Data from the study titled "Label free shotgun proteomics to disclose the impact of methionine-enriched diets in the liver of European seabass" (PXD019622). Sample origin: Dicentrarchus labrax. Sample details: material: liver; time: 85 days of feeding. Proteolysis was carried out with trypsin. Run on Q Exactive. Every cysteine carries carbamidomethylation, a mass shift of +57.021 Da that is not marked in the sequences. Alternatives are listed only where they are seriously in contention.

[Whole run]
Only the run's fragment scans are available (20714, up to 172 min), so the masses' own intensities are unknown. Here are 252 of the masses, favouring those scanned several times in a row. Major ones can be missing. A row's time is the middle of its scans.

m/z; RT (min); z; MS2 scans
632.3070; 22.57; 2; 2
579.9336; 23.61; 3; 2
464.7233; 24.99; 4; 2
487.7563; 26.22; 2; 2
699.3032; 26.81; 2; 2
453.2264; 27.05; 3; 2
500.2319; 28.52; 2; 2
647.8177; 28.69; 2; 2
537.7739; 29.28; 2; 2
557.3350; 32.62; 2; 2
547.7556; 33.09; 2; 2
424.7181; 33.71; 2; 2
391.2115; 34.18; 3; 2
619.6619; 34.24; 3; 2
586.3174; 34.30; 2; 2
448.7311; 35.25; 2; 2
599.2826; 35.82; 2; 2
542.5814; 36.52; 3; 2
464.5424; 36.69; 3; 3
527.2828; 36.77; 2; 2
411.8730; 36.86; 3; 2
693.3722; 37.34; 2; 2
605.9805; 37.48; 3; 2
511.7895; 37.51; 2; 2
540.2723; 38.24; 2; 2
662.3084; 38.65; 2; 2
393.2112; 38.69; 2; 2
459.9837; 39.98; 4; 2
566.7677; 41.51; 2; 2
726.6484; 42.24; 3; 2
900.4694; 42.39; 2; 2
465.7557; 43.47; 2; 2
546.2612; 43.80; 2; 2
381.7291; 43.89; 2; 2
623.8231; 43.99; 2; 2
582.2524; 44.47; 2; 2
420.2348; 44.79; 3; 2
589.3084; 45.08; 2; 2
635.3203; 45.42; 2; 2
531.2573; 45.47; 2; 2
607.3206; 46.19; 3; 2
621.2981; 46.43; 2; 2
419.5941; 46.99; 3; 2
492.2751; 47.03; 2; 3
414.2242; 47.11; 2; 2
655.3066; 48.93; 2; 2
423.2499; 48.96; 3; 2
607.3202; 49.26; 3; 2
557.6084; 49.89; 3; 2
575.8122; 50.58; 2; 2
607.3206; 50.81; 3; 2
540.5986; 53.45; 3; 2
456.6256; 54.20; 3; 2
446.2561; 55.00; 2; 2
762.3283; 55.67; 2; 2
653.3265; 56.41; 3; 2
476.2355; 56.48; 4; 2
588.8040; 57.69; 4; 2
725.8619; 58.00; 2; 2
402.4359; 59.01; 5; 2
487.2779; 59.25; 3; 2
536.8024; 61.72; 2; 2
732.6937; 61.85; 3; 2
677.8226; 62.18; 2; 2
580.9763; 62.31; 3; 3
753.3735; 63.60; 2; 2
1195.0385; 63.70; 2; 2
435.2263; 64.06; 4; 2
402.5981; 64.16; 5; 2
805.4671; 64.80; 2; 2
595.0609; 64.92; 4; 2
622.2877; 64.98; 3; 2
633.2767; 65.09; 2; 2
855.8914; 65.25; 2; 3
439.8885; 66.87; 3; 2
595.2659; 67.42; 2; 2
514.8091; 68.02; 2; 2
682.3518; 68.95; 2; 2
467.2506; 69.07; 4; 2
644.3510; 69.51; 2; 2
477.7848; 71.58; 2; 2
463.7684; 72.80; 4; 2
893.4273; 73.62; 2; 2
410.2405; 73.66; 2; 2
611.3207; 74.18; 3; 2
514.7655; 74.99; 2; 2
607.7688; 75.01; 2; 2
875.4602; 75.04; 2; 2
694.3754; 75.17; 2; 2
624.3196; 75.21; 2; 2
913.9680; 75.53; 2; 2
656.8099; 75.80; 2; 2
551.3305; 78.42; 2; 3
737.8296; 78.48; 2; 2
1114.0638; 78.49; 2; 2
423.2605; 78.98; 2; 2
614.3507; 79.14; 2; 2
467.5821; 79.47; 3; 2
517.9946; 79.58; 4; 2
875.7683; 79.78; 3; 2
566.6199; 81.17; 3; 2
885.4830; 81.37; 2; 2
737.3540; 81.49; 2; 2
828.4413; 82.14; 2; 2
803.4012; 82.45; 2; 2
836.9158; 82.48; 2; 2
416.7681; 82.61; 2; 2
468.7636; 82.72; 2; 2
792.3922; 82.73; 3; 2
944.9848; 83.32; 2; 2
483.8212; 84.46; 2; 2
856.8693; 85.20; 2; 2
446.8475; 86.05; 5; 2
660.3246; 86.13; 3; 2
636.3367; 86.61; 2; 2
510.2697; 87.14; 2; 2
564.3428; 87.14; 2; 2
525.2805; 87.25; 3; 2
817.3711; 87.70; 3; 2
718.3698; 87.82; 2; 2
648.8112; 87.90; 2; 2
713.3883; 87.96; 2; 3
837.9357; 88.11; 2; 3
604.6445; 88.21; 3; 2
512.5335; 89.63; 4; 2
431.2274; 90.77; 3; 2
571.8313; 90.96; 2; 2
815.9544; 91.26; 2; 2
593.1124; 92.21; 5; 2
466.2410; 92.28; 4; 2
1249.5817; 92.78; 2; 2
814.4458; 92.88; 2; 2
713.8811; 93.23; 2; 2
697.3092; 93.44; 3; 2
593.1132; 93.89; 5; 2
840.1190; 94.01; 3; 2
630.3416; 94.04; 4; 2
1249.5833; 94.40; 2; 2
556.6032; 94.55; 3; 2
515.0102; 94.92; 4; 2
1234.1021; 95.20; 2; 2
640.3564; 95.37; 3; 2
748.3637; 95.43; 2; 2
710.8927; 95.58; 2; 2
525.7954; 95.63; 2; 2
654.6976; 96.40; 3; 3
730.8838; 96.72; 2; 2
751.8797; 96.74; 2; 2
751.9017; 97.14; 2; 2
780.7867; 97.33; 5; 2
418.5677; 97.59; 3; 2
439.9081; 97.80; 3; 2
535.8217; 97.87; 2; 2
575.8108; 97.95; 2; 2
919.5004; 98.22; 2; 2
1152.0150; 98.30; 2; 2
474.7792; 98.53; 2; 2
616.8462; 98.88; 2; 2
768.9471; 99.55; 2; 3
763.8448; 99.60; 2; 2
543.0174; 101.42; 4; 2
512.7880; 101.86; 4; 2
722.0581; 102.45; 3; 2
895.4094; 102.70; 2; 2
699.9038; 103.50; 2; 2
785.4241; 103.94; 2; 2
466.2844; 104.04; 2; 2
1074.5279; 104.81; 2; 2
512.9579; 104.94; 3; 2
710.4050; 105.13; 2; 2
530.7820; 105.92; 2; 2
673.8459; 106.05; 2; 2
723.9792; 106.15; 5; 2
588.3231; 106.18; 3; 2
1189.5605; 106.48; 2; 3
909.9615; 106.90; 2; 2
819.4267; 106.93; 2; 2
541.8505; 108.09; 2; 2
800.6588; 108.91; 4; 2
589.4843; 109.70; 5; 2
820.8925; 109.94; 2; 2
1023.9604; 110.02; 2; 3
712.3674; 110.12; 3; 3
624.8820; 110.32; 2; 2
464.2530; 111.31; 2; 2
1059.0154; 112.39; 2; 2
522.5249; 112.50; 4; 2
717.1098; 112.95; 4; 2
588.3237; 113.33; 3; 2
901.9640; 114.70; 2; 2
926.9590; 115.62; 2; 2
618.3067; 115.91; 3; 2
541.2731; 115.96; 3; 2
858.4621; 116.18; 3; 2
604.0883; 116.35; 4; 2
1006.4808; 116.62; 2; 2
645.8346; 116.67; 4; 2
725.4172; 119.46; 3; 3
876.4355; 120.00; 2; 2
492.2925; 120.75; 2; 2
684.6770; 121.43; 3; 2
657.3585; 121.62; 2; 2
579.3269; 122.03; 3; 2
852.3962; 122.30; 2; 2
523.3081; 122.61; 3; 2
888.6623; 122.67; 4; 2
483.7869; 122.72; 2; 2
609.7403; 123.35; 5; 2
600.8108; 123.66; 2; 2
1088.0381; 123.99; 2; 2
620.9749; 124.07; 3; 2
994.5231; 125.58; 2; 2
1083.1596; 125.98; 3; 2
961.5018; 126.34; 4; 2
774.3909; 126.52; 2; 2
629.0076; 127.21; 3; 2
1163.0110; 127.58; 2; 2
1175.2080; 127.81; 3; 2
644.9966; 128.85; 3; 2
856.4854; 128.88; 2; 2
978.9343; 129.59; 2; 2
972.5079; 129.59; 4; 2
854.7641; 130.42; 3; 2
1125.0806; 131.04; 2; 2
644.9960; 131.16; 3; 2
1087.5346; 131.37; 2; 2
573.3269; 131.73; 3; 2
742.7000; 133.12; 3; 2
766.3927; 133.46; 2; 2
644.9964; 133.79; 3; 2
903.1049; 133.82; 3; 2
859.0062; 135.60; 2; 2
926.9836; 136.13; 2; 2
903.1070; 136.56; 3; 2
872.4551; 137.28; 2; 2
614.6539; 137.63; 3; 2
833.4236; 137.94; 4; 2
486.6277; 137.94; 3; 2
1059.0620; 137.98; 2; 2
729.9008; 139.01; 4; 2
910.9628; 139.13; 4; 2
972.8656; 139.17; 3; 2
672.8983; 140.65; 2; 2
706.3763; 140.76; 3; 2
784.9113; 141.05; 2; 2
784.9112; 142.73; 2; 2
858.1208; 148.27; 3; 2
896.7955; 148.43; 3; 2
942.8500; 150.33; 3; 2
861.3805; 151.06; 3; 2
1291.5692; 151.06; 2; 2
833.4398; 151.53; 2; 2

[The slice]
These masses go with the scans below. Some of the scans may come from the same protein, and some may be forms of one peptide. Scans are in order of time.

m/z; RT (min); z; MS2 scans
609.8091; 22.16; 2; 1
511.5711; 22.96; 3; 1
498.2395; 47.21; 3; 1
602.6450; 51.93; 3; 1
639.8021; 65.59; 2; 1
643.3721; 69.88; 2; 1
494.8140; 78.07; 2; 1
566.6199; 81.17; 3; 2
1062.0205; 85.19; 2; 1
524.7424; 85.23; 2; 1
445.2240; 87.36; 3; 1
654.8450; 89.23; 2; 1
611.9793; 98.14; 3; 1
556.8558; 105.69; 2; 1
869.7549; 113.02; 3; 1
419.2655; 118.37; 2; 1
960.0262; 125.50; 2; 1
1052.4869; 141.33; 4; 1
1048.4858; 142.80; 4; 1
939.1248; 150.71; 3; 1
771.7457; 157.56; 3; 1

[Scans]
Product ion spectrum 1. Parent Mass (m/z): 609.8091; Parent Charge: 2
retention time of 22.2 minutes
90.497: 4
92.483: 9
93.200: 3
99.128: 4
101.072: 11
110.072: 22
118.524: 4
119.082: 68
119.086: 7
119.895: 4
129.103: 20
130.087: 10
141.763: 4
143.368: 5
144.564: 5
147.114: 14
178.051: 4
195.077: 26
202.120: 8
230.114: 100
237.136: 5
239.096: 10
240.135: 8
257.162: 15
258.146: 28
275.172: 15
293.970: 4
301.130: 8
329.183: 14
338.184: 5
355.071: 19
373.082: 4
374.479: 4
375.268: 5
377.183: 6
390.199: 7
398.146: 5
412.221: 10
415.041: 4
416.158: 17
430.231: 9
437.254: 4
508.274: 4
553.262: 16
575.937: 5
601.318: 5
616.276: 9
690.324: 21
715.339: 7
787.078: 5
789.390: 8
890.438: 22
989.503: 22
Call: TQVTVHYDQK
Match confidence: very strong, 99%
From: S-adenosylmethionine synthase (mat1a, A0A8C4D990)
Peak annotations: b2 230.11 | y2-NH3 258.15 | y7 890.44 | y8 989.50 | Imm-H 110.07 | y5 690.32 | y1-H2O 129.10 | HYD internal 416.16 | y4 553.26 | y2-H2O 257.16 | y2 275.17 | y1 147.11 | b3 329.18 | Imm-Q 101.07 | y1-NH3 130.09 | b4-H2O 412.22 | b4 430.23 | HY internal 301.13 | a2 202.12 | y6 789.39 | y3 390.20 | TVH internal 338.18 | VH internal 237.14 | VTVH internal 437.25

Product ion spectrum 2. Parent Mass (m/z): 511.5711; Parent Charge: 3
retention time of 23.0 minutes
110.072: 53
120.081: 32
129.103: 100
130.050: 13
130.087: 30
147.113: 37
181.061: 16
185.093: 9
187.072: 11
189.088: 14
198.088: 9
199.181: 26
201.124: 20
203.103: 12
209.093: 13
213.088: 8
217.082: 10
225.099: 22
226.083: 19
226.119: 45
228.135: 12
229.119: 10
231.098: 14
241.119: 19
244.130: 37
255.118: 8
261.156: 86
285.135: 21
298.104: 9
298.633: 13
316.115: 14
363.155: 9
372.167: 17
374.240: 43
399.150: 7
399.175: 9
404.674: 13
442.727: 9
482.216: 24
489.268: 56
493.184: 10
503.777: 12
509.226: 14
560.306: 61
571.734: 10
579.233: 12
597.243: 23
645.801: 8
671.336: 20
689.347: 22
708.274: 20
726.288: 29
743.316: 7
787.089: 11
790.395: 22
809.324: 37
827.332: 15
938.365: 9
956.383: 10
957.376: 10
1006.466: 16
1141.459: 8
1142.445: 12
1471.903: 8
Call: QNFHSETEADINK
Match confidence: very strong, 99%
From: Ferritin (zgc:56095, A0A8P4GIV7)
Peak annotations: y1-H2O 129.10 | y2 261.16 | y5 560.31 | y4 489.27 | Imm-H 110.07 | y3 374.24 | y2-NH3 244.13 | y1 147.11 | Imm-F 120.08 | y1-NH3 130.09 | b6-NH3 726.29 | b5-NH3 597.24 | y7 790.40 | y6 689.35 | b2-H2O 225.10 | FH internal 285.14 | DI-CO internal 201.12 | y6-H2O 671.34 | b2-NH3 226.08 | b3-H2O 372.17 | y9 1006.47 | b7-NH3 827.33 | SE-CO internal 189.09 | b4-H2O 509.23 | EAD internal 316.12 | ET internal 231.10 | b5-H2O 2+ 298.63 | b10-NH3 1142.45 | ET-CO internal 203.10 | IN internal 228.14 | AD internal 187.07 | SE internal 217.08 | DI internal 229.12 | b8-NH3 956.38 | b6-H2O 2+ 363.16 | EAD-H2O internal 298.10 | NFH internal 399.18 | y11 2+ 645.80 | b10-H2O 1141.46 | ET-H2O internal 213.09 | b4-H2O 2+ 255.12 | b6 743.32

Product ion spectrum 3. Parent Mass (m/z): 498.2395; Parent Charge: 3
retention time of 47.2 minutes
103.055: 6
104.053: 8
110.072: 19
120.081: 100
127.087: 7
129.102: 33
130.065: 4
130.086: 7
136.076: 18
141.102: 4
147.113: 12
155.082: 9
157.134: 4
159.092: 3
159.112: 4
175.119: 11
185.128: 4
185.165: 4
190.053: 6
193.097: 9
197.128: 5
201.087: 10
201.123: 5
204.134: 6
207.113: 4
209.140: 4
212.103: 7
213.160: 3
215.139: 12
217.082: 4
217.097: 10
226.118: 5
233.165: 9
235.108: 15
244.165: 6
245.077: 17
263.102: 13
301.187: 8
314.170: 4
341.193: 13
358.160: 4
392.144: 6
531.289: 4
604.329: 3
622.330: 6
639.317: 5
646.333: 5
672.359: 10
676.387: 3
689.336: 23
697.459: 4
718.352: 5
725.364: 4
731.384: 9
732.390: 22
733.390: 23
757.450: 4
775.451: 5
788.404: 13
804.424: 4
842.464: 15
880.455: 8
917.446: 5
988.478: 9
Call: FDEIAEVGYQHGK
Match confidence: very strong, 99%
From: lysophospholipase (pnpla7a, A0A8C4DJG6)
Peak annotations: Imm-F 120.08 | y1-H2O 129.10 | y6 689.34 | Imm-H 110.07 | Imm-Y 136.08 | DE internal 245.08 | a2 235.11 | y3 341.19 | b2 263.10 | y7 788.40 | y1 147.11 | AE internal 201.09 | y9 988.48 | y1-NH3 130.09 | y2 204.13 | b3 392.14 | y8 917.45 | DE-CO internal 217.08 | DEI internal 358.16 | IA internal 185.13 | IA-CO internal 157.13 | EIA internal 314.17

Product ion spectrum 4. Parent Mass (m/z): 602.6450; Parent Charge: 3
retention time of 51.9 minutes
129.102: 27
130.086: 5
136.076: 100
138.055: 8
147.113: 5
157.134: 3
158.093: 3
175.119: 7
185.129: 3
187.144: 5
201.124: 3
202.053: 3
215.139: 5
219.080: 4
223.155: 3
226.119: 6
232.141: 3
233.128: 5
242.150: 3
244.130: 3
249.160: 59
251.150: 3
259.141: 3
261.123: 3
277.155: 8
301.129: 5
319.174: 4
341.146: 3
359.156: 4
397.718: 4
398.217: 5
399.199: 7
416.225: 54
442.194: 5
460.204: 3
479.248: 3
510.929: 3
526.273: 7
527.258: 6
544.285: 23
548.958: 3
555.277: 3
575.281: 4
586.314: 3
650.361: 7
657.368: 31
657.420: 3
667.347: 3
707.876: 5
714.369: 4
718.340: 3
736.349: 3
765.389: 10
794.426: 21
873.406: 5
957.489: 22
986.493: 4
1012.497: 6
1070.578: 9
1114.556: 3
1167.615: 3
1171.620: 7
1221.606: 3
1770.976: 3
Call: YLDDKTIYHLQPSGR
Match confidence: very strong, 99%
From: S-adenosylmethionine synthase (mat1a, A0A8C4D990)
Peak annotations: Imm-Y 136.08 | a2 249.16 | y4 416.23 | y6 657.37 | y5 544.29 | y8 957.49 | y7 794.43 | y13 2+ 765.39 | y9 1070.58 | b2 277.16 | y4-NH3 399.20 | y1 175.12 | y11 2+ 650.36 | y10 1171.62 | y5-H2O 526.27 | QP internal 226.12 | y5-NH3 527.26 | b8 1012.50 | y12 2+ 707.88 | TI-CO internal 187.14 | YH internal 301.13 | TI internal 215.14 | y4-H2O 398.22 | b9 2+ 575.28 | DDK internal 359.16 | y7 2+ 397.72 | y3 319.17 | DK internal 244.13 | y8 2+ 479.25 | HL-CO internal 223.16 | DDKT internal 460.20 | y1-NH3 158.09 | b2-H2O 259.14 | HL internal 251.15 | y10 2+ 586.31 | b6 736.35 | y2 232.14 | LQ internal 242.15 | b6-H2O 718.34

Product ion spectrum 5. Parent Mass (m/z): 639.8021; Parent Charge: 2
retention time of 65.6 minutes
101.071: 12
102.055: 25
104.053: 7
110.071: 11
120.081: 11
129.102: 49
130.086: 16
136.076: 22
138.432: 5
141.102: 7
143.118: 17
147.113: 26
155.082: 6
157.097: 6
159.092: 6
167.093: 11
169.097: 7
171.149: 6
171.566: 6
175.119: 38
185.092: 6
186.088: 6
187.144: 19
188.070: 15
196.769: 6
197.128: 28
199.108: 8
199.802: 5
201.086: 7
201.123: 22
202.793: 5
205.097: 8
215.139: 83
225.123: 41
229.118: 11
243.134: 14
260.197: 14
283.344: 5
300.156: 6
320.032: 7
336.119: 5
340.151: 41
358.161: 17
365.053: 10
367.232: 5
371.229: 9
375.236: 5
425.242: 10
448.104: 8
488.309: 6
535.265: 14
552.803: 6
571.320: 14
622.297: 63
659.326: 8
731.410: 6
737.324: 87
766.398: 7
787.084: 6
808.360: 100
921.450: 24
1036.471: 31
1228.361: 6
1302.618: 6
Call: ELDLADSCSIR
Match confidence: very strong, 99%
From: NADP-retinol dehydrogenase (rdh12, A0A8C4ESX3)
Peak annotations: y7 808.36 | y6 737.32 | a2 215.14 | y5 622.30 | b2-H2O 225.12 | b3-H2O 340.15 | y1 175.12 | y9 1036.47 | a1 102.06 | y8 921.45 | SI internal 201.12 | b3 358.16 | y4 535.27 | b2 243.13 | LD internal 229.12 | DLA internal 300.16 | y3 375.24

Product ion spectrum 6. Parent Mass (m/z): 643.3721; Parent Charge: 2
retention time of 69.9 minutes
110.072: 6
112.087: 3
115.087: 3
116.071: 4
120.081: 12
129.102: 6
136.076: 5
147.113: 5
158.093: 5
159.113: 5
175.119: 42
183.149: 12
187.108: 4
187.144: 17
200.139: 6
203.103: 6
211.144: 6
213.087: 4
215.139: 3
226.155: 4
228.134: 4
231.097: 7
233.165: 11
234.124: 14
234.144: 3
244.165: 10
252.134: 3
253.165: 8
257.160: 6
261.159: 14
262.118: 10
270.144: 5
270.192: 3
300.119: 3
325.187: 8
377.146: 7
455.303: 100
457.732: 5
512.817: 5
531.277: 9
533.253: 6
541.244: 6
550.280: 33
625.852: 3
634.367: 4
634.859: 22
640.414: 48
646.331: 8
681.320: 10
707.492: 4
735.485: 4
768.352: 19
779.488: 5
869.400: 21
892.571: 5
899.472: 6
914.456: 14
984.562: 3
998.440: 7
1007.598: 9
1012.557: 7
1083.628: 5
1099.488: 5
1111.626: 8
Call: NFDLRPGVIVR
Match confidence: very strong, 99%
From: S-adenosylmethionine synthase (mat1a, A0A8C4D990)
Peak annotations: y8 2+ 455.30 | y6 640.41 | y1 175.12 | p-NH3 2+ 634.86 | a2 234.12 | Imm-F 120.08 | b2 262.12 | y9-NH3 1007.60 | b10 1111.63 | b5 646.33 | b9 1012.56 | b3 377.15 | b8 899.47 | y2-NH3 257.16 | y7-NH3 779.49 | a10 1083.63 | y9 2+ 512.82 | y8-NH3 892.57 | y1-NH3 158.09 | p-H2O 2+ 634.37 | a9 984.56 | Imm-R-NH3 112.09 | LR internal 270.19

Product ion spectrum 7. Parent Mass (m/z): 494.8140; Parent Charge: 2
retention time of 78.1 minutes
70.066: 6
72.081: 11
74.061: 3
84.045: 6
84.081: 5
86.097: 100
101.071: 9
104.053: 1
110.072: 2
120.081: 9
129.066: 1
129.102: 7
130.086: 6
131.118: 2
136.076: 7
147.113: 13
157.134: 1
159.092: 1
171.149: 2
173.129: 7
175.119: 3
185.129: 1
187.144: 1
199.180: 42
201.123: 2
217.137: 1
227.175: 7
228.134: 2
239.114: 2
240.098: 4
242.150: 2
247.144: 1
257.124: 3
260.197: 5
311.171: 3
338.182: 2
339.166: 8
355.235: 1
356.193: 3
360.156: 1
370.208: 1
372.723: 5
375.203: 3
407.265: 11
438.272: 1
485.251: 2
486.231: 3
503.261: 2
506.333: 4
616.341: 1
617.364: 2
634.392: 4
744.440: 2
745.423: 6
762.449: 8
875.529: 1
Call: LLQQVFLK
Match confidence: very strong, 99%
From: Protein BCCIP homolog (A0A8P4GI15)
Peak annotations: Imm-L/I 86.10 | a2 199.18 | y1 147.11 | Imm-V 72.08 | y3 407.27 | Imm-Q 101.07 | Imm-F 120.08 | y6 762.45 | b2 227.18 | y1-H2O 129.10 | Imm-Q-NH3 84.05 | y1-NH3 130.09 | y6-NH3 745.42 | Imm-K-NH3 84.08 | y2 260.20 | y4 506.33 | y5 634.39 | QQ internal 257.12 | QVF internal 375.20 | QQV internal 356.19 | y5-NH3 617.36 | LQ internal 242.15 | QQVF internal 503.26 | QV internal 228.13 | LQQ internal 370.21 | VF internal 247.14 | b3 355.24 | y7 875.53 | y7 2+ 438.27

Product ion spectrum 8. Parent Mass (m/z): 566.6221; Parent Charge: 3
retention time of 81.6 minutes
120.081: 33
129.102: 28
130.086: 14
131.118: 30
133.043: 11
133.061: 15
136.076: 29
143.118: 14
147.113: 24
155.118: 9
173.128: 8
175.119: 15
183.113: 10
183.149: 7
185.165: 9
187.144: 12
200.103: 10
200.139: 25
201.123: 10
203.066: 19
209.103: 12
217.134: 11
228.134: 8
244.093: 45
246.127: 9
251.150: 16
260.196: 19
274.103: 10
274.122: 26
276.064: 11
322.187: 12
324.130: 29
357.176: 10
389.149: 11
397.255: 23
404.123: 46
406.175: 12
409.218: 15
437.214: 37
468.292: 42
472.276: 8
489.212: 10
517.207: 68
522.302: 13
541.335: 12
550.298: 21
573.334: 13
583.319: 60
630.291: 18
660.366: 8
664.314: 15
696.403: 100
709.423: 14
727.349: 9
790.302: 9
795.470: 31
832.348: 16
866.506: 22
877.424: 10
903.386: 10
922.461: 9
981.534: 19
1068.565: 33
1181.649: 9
Call: ICDQISDAVLDAHLK
Match confidence: very strong, 99%
From: S-adenosylmethionine synthase (mat1a, A0A8C4D990)
Peak annotations: y6 696.40 | b4 517.21 | y5 583.32 | CDQ internal 404.12 | DQ internal 244.09 | y4 468.29 | LDAH internal 437.21 | y10 1068.57 | y7 795.47 | DAH internal 324.13 | y1-H2O 129.10 | b2 274.12 | y1 147.11 | y3 397.26 | y8 866.51 | y9 981.53 | SD internal 203.07 | y2 260.20 | b5 630.29 | b7 832.35 | HL internal 251.15 | y1-NH3 130.09 | AH internal 209.10 | AHL internal 322.19 | b3 389.15 | Imm-C(cam) 133.04 | CD internal 276.06 | SDA internal 274.10 | b8 903.39 | IS internal 201.12 | a4 489.21 | DQI internal 357.18 | IS-H2O internal 183.11 | y11 1181.65 | a2 246.13 | IS-CO internal 173.13

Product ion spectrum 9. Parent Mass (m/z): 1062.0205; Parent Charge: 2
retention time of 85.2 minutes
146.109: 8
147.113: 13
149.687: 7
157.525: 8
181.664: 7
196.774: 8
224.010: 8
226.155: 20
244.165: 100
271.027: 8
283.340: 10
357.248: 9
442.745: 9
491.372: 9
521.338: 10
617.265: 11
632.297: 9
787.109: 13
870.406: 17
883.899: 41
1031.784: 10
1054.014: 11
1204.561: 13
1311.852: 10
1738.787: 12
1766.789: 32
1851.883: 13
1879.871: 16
Call: TASYGHFGRPEFTWEIPK
Match confidence: weak, 60%
From: S-adenosylmethionine synthase (mat1a, A0A8C4D990), if the peptide is right
Peak annotations: y2 244.17 | b15 2+ 883.90 | b15 1766.79 | y2-H2O 226.16 | b16 1879.87 | y1 147.11 | a16 1851.88 | a15 1738.79 | b6 617.27 | y3 357.25

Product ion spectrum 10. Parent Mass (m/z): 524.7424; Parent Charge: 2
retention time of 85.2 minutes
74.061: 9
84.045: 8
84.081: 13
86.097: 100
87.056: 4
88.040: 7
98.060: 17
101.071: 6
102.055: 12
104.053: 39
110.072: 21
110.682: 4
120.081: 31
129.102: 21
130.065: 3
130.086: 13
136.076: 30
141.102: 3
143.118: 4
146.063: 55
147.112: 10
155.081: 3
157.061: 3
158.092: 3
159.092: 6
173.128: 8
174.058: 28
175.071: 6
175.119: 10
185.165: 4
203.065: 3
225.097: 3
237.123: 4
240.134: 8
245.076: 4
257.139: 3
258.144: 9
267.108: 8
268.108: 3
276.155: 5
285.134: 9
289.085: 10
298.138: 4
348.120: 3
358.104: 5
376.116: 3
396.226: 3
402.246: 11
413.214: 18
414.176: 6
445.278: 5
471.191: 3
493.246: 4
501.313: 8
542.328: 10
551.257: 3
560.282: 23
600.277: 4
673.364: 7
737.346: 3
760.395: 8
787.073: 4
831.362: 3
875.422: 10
Call: [+42.0106]-MDSIFHEK
Match confidence: very strong, 99%
From: ubiquitinyl hydrolase 1 (A0A8C4ETE4)
Peak annotations: Imm-L/I 86.10 | a1 146.06 | Imm-M 104.05 | Imm-F 120.08 | b1 174.06 | y4 560.28 | Imm-H 110.07 | y1-H2O 129.10 | y3 413.21 | Imm-K-NH3 84.08 | y1-NH3 130.09 | Imm-E 102.06 | b2 289.09 | y7 875.42 | y1 147.11 | FH internal 285.13 | y2-H2O 258.14 | HE internal 267.11 | y6 760.40 | Imm-E-H2O 84.05 | Imm-D 88.04 | y5 673.36 | FHE internal 414.18 | DS-CO internal 175.07 | b3-H2O 358.10 | y2 276.16 | b4-H2O 471.19 | FH-CO internal 257.14 | b3 376.12 | DS internal 203.07 | a3 348.12

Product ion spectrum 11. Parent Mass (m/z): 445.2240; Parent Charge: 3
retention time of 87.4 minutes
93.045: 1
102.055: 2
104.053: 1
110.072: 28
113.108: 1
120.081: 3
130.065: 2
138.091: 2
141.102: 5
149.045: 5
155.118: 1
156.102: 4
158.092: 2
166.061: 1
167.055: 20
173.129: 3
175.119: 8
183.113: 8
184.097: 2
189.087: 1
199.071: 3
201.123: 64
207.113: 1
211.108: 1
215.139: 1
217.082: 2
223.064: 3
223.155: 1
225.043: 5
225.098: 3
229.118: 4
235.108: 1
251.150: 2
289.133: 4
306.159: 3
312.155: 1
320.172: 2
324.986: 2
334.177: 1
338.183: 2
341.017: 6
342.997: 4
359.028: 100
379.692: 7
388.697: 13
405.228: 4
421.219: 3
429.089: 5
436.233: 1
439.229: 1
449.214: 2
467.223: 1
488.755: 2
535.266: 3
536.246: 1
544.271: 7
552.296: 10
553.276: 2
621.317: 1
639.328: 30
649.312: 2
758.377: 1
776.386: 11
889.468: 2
Call: DLESLHSFVMR
Match confidence: moderate, 75%
Peak annotations: a2 201.12 | y5 639.33 | Imm-H 110.07 | y6 2+ 388.70 | y6 776.39 | y4 552.30 | y1 175.12 | y9-H2O 2+ 544.27 | y6-H2O 2+ 379.69 | b2 229.12 | y3 405.23 | y2-NH3 289.13 | y2 306.16 | y4-NH3 535.27 | HS internal 225.10 | ES-H2O internal 199.07 | Imm-F 120.08 | y8 2+ 488.76 | LH internal 251.15 | ES internal 217.08 | Imm-E 102.06 | SLH internal 338.18 | y9 2+ 553.28 | SLH-H2O internal 320.17 | y1-NH3 158.09 | y7 889.47 | y5-H2O 621.32 | LH-CO internal 223.16 | ES-CO internal 189.09 | Imm-M 104.05 | SF internal 235.11 | y7-H2O 2+ 436.23 | ESLH internal 467.22 | SFV internal 334.18 | y6-H2O 758.38 | SF-CO internal 207.11 | b2-H2O 211.11

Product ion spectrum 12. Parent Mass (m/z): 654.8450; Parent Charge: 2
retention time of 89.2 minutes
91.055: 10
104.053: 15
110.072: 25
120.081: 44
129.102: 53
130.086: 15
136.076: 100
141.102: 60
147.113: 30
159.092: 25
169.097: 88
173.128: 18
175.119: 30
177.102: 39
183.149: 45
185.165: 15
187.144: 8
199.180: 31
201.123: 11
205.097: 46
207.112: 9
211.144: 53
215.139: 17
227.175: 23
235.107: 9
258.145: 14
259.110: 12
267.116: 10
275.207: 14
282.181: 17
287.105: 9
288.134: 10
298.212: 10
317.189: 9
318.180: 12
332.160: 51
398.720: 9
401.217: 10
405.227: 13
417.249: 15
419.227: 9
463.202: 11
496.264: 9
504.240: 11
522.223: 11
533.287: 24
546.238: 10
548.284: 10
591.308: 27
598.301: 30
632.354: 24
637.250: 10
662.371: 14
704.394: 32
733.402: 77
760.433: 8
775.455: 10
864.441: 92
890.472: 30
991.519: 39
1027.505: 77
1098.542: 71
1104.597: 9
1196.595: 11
Call: LPAYMTVQMVR
Match confidence: very strong, 99%
From: Ubiquitin carboxyl-terminal hydrolase (A0A8C4E475)
Peak annotations: Imm-Y 136.08 | y7 864.44 | y8 1027.51 | y6 733.40 | y9 1098.54 | b2 211.14 | PAY internal 332.16 | a2 183.15 | y1 175.12 | y10 2+ 598.30 | y5 632.35 | y4 533.29 | b3 282.18 | Imm-M 104.05 | y3 405.23 | PAYM internal 463.20

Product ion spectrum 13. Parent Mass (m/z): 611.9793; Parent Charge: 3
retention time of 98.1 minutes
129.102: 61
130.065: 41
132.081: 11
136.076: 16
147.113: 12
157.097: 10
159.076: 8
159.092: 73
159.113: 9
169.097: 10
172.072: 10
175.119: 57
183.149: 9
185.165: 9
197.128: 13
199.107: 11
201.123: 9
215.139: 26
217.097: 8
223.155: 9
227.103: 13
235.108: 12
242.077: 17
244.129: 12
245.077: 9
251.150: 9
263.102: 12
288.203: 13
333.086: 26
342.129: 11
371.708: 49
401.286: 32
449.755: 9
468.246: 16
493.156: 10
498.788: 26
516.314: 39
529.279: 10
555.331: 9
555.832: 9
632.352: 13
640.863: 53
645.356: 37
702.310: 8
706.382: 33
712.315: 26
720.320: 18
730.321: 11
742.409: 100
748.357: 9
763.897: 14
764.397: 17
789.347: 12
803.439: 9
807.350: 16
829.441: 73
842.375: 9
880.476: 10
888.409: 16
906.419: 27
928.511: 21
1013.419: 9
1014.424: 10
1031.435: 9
Call: FDDDKVSVVSPEDILR
Match confidence: very strong, 99%
From: Ubiquitin carboxyl-terminal hydrolase (A0A8C4E475)
Peak annotations: y6 742.41 | y7 829.44 | y1 175.12 | y6 2+ 371.71 | y4 516.31 | y5 645.36 | y3 401.29 | b8 906.42 | y8 928.51 | b6 720.32 | b8-H2O 888.41 | b7 807.35 | PE internal 227.10 | y2 288.20 | a2 235.11 | b2 263.10 | b7-H2O 789.35 | DK internal 244.13 | PE-CO internal 199.11 | PED internal 342.13 | b4 493.16 | ED internal 245.08 | b6-H2O 702.31

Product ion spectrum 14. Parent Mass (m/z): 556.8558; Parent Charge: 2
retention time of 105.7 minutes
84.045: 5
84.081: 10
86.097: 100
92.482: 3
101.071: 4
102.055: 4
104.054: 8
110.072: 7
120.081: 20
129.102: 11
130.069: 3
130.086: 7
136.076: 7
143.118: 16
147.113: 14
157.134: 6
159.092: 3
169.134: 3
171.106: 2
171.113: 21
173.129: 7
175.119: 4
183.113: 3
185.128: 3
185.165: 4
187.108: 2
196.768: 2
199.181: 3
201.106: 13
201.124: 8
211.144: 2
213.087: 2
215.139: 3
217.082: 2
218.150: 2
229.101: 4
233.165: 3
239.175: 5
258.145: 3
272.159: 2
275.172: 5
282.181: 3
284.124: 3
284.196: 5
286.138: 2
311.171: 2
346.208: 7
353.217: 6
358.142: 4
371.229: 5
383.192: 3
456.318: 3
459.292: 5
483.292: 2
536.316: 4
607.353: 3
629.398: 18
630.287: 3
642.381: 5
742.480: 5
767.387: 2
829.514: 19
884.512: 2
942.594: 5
Call: VAISLGLLAGAK
Match confidence: very strong, 99%
From: Iron-sulfur clusters transporter ABCB7, mitochondrial (abcb7, A0A8C4EIC5)
Peak annotations: Imm-L/I 86.10 | b2 171.11 | y9 829.51 | y7 629.40 | a2 143.12 | y1 147.11 | y1-H2O 129.10 | Imm-K-NH3 84.08 | y2-NH3 201.12 | y1-NH3 130.09 | y4 346.21 | b4-H2O 353.22 | AI-CO internal 157.13 | y10 942.59 | b4 371.23 | y8 742.48 | y5 459.29 | b3 284.20 | y3 275.17 | y3-NH3 258.15 | AI internal 185.13 | y2 218.15 | AIS internal 272.16

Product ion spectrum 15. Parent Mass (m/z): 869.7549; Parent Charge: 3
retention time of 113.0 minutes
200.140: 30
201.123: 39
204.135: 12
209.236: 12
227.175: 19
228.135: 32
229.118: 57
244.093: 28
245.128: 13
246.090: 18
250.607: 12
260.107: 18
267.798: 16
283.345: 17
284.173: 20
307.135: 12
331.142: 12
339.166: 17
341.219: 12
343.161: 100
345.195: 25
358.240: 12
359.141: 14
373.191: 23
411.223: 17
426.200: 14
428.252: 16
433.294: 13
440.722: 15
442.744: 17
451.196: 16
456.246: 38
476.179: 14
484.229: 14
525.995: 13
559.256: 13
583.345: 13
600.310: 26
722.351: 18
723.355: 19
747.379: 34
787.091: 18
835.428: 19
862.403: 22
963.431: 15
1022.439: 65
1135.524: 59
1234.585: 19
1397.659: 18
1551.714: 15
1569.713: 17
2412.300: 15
Call: VENILLNDQGNYVLCDFGSATHK
Match confidence: very strong, 99%
From: non-specific serine/threonine protein kinase (bmp2k, A0A8P4JXK1)
Peak annotations: b3 343.16 | y9 1022.44 | y10 1135.52 | b2 229.12 | a2 201.12 | b4 456.25 | y7 747.38 | NI internal 228.14 | NI-CO internal 200.14 | EN internal 244.09 | y6 600.31 | VLC internal 373.19 | y8 862.40 | y2 284.17 | y11 1234.59 | IL internal 227.18 | y12 1397.66 | a4 428.25 | y17 2+ 963.43 | y10-H2O 2+ 559.26 | NIL internal 341.22

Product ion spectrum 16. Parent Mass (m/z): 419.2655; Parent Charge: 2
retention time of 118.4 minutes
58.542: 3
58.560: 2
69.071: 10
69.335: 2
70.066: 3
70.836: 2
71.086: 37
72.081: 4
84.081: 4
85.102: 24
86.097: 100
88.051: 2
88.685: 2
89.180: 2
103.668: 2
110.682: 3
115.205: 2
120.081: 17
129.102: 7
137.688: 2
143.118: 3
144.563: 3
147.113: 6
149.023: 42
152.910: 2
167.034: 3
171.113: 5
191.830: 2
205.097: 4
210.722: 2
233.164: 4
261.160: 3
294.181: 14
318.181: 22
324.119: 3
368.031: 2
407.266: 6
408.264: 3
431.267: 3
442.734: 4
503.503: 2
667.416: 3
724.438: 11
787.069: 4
Call: IGFLLFK
Match confidence: very strong, 99%
From: G protein-coupled receptor kinase (A0A8P4KCT5)
Peak annotations: Imm-L/I 86.10 | b3 318.18 | Imm-F 120.08 | y2 294.18 | y6 724.44 | y1-H2O 129.10 | y3 407.27 | y1 147.11 | b2 171.11 | GF internal 205.10 | Imm-K-NH3 84.08 | FL-CO internal 233.16 | a2 143.12 | y5 667.42 | b4 431.27 | FL internal 261.16

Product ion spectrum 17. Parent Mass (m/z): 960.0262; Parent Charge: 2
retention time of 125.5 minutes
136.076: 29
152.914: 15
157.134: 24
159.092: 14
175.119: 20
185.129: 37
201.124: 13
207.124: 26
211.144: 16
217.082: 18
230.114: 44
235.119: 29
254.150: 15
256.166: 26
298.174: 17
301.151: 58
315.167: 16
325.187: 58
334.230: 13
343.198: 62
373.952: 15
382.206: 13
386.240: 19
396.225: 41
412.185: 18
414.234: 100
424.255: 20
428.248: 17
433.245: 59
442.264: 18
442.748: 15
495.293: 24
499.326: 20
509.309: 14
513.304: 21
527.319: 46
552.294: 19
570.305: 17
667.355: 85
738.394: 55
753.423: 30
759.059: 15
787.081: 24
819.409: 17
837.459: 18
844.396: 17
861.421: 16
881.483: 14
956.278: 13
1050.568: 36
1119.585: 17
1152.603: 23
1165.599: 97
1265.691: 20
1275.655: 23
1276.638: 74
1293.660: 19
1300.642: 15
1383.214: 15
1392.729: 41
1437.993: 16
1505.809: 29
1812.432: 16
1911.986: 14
Call: AISAALVQN[+0.9840]GGVVAPHPLGF
Match confidence: very strong, 99%
From: Very long-chain specific acyl-CoA dehydrogenase, mitochondrial (acadvl, A0A8C4NIA6)
Peak annotations: b5 414.23 | y12 1165.60 | y6 667.36 | y13-NH3 1276.64 | b4 343.20 | y4 433.25 | b4-H2O 325.19 | y7 738.39 | b6 527.32 | SAA internal 230.11 | b5-H2O 396.23 | y14 1392.73 | b2 185.13 | y11 1050.57 | PH internal 235.12 | y15 1505.81 | PH-CO internal 207.12 | AAL internal 256.17 | a2 157.13 | a6 499.33 | a5 386.24 | y13 1293.66 | y8 837.46 | y5 570.31 | PL internal 211.14 | b3-H2O 254.15 | b6-H2O 509.31 | IS internal 201.12

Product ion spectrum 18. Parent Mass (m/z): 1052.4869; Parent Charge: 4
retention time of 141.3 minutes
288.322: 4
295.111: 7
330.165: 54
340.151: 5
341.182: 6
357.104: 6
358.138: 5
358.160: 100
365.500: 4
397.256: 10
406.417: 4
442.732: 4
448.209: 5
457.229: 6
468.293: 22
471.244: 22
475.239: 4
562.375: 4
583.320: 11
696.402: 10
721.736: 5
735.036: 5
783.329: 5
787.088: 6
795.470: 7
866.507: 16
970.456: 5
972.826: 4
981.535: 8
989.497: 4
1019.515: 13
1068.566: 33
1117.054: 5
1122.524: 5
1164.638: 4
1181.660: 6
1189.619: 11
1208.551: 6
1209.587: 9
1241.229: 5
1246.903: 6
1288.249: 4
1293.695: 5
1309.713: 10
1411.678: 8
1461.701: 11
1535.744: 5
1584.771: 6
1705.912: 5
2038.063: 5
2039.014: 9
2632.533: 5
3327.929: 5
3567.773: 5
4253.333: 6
Against scan 8, this peptide measures about 2509.07 Da heavier. Recurring here: that scan's y4, y5, y6, y7, y8, y9, y10 and y11.
Call: [+42.0106]-SDLLDDGSFM[+15.9949]FTSESVGEGHPDKICDQISDAVLDAHLK
Match confidence: strong, 90%
From: S-adenosylmethionine synthase (mat1a, A0A8C4D990)
Peak annotations: b3 358.16 | a3 330.17 | y10 1068.57 | y4 468.29 | b4 471.24 | y8 866.51 | y18 2+ 1019.52 | y5 583.32 | y12 1309.71 | y6 696.40 | y3 397.26 | y22 2+ 1209.59 | y9 981.54 | FM[+15.9949] internal 295.11 | y7 795.47 | y11 1181.66 | y14 1584.77 | PDK internal 341.18 | DLLD internal 457.23 | b3-H2O 340.15

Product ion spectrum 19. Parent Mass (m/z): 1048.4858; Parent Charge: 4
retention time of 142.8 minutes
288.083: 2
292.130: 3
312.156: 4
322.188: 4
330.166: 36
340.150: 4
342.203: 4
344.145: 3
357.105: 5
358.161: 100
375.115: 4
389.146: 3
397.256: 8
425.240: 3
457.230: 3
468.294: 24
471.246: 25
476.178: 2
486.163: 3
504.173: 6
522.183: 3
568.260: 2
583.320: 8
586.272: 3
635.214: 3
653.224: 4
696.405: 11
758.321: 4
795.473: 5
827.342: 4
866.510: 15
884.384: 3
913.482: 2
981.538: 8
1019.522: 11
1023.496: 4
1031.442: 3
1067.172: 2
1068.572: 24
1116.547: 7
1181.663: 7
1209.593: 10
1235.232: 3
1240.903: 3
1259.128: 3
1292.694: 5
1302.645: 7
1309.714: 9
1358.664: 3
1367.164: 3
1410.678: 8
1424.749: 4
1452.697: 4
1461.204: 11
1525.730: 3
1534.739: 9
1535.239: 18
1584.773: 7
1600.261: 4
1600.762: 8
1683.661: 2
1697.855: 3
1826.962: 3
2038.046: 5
Compared with scan 18, the neutral mass is about 16.00 Da lighter. Recurring here: scan 18's y8, y9, y10, y11, y12, y14, y18 2+ and y22 2+.
Call: [+42.0106]-SDLLDDGSFMFTSESVGEGHPDKICDQISDAVLDAHLK
Match confidence: very strong, 99%
From: S-adenosylmethionine synthase (mat1a, A0A8C4D990)
Peak annotations: b3 358.16 | a3 330.17 | b4 471.25 | y10 1068.57 | y4 468.29 | y28 2+ M+1 1535.24 | y8 866.51 | y18 2+ 1019.52 | y6 696.41 | y27 2+ 1461.20 | y22 2+ 1209.59 | y12 1309.71 | y28 2+ 1534.74 | y26 2+ 1410.68 | y3 397.26 | y29 2+ M+1 1600.76 | y5 583.32 | y9 981.54 | y14 1584.77 | y24 2+ 1302.65 | y11 1181.66 | y7 795.47 | y12-NH3 1292.69 | y18 2038.05 | b8-H2O 827.34 | y13 1424.75 | AHL internal 322.19 | b3-H2O 340.15 | y28 3+ 1023.50 | DLL internal 342.20 | y29 2+ 1600.26 | DDGS internal 375.12 | b7 758.32 | y27-NH3 2+ 1452.70 | DLLD internal 457.23 | GSF internal 292.13 | y25 2+ 1367.16 | y28-H2O 2+ 1525.73 | ICD internal 389.15 | y34 3+ 1240.90 | LDD internal 344.15 | y15 1697.86 | b5 586.27 | y23 2+ 1259.13 | y29 3+ 1067.17 | DDG internal 288.08 | y16 2+ 913.48 | b5-H2O 568.26

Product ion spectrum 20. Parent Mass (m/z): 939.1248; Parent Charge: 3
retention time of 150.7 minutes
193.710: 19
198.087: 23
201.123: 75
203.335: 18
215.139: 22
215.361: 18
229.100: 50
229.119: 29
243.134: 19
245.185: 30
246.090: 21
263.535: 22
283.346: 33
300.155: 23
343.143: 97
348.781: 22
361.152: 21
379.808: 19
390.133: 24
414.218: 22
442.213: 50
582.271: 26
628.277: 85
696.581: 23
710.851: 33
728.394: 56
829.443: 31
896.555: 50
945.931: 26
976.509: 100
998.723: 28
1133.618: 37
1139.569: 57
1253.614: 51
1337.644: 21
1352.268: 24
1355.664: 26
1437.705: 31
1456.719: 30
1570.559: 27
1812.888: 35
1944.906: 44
Call: TLRDIETFYNTTVEEMPMNVADLI
Match confidence: strong, 90%
From: RNA helicase (LOC127349463, A0A8C4EDY4)
Peak annotations: b8 976.51 | PMN internal 343.14 | PMNVAD internal 628.28 | b9 1139.57 | b6 728.39 | b10 1253.61 | PMNV internal 442.21 | b7 829.44 | b12-H2O 1437.71 | y2 245.19 | EEM internal 390.13 | ADL internal 300.16 | b2 215.14 | b11-NH3 1337.64

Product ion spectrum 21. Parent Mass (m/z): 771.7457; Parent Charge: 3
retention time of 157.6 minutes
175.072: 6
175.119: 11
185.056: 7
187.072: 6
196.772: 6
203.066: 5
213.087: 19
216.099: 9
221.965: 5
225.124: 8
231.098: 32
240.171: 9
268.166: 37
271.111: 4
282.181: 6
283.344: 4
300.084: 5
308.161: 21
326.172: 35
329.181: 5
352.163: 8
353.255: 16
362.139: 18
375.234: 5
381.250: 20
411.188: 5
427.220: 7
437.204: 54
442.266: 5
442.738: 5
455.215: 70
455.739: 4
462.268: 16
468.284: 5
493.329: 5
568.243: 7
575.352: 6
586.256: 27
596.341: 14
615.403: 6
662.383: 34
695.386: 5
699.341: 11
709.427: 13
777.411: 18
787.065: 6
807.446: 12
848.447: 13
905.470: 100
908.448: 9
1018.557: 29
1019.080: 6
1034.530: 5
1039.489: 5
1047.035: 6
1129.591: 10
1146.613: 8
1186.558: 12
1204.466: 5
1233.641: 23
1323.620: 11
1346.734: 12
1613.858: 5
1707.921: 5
Call: none found

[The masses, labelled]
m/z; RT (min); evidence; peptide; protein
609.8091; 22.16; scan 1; TQVTVHYDQK; mat1a
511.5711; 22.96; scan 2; QNFHSETEADINK; Ferritin (A0A8P4GIV7)
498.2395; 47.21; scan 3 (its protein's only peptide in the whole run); FDEIAEVGYQHGK; pnpla7a (rests on one peptide)
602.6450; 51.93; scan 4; YLDDKTIYHLQPSGR; mat1a
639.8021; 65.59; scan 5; ELDLADSCSIR; rdh12
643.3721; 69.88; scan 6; NFDLRPGVIVR; mat1a
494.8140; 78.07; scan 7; LLQQVFLK; Protein BCCIP homolog (A0A8P4GI15)
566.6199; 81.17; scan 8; ICDQISDAVLDAHLK; mat1a
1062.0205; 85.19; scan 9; TASYGHFGRPEFTWEIPK (uncertain); mat1a, if the peptide is right
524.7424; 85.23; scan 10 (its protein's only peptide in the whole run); [+42.0106]-MDSIFHEK; ubiquitinyl hydrolase 1 (A0A8C4ETE4) (rests on one peptide)
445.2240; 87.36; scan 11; DLESLHSFVMR (uncertain); -
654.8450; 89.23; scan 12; LPAYMTVQMVR; Ubiquitin carboxyl-terminal hydrolase (A0A8C4E475)
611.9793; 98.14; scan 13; FDDDKVSVVSPEDILR; Ubiquitin carboxyl-terminal hydrolase (A0A8C4E475)
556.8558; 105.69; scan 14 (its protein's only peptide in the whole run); VAISLGLLAGAK; abcb7 (rests on one peptide)
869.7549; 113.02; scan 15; VENILLNDQGNYVLCDFGSATHK; bmp2k
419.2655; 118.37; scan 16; IGFLLFK; G protein-coupled receptor kinase (A0A8P4KCT5)
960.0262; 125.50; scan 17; AISAALVQN[+0.9840]GGVVAPHPLGF; acadvl
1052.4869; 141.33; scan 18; [+42.0106]-SDLLDDGSFM[+15.9949]FTSESVGEGHPDKICDQISDAVLDAHLK; mat1a
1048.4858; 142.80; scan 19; [+42.0106]-SDLLDDGSFMFTSESVGEGHPDKICDQISDAVLDAHLK; mat1a
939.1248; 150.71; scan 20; TLRDIETFYNTTVEEMPMNVADLI; RNA helicase (A0A8C4EDY4)
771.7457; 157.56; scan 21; no label; -

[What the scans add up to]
- Scans 1, 4, 6, 8, 18 and 19: 5 peptides of S-adenosylmethionine synthase (mat1a, A0A8C4D990). These scans cover residues 2-39, 174-183, 227-241 and 344-354 of its 387 residues. Scan 9 may belong here too.
- Scans 12 and 13: 2 peptides of Ubiquitin carboxyl-terminal hydrolase (A0A8C4E475). These scans cover residues 341-351 and 465-480 of its 507 residues.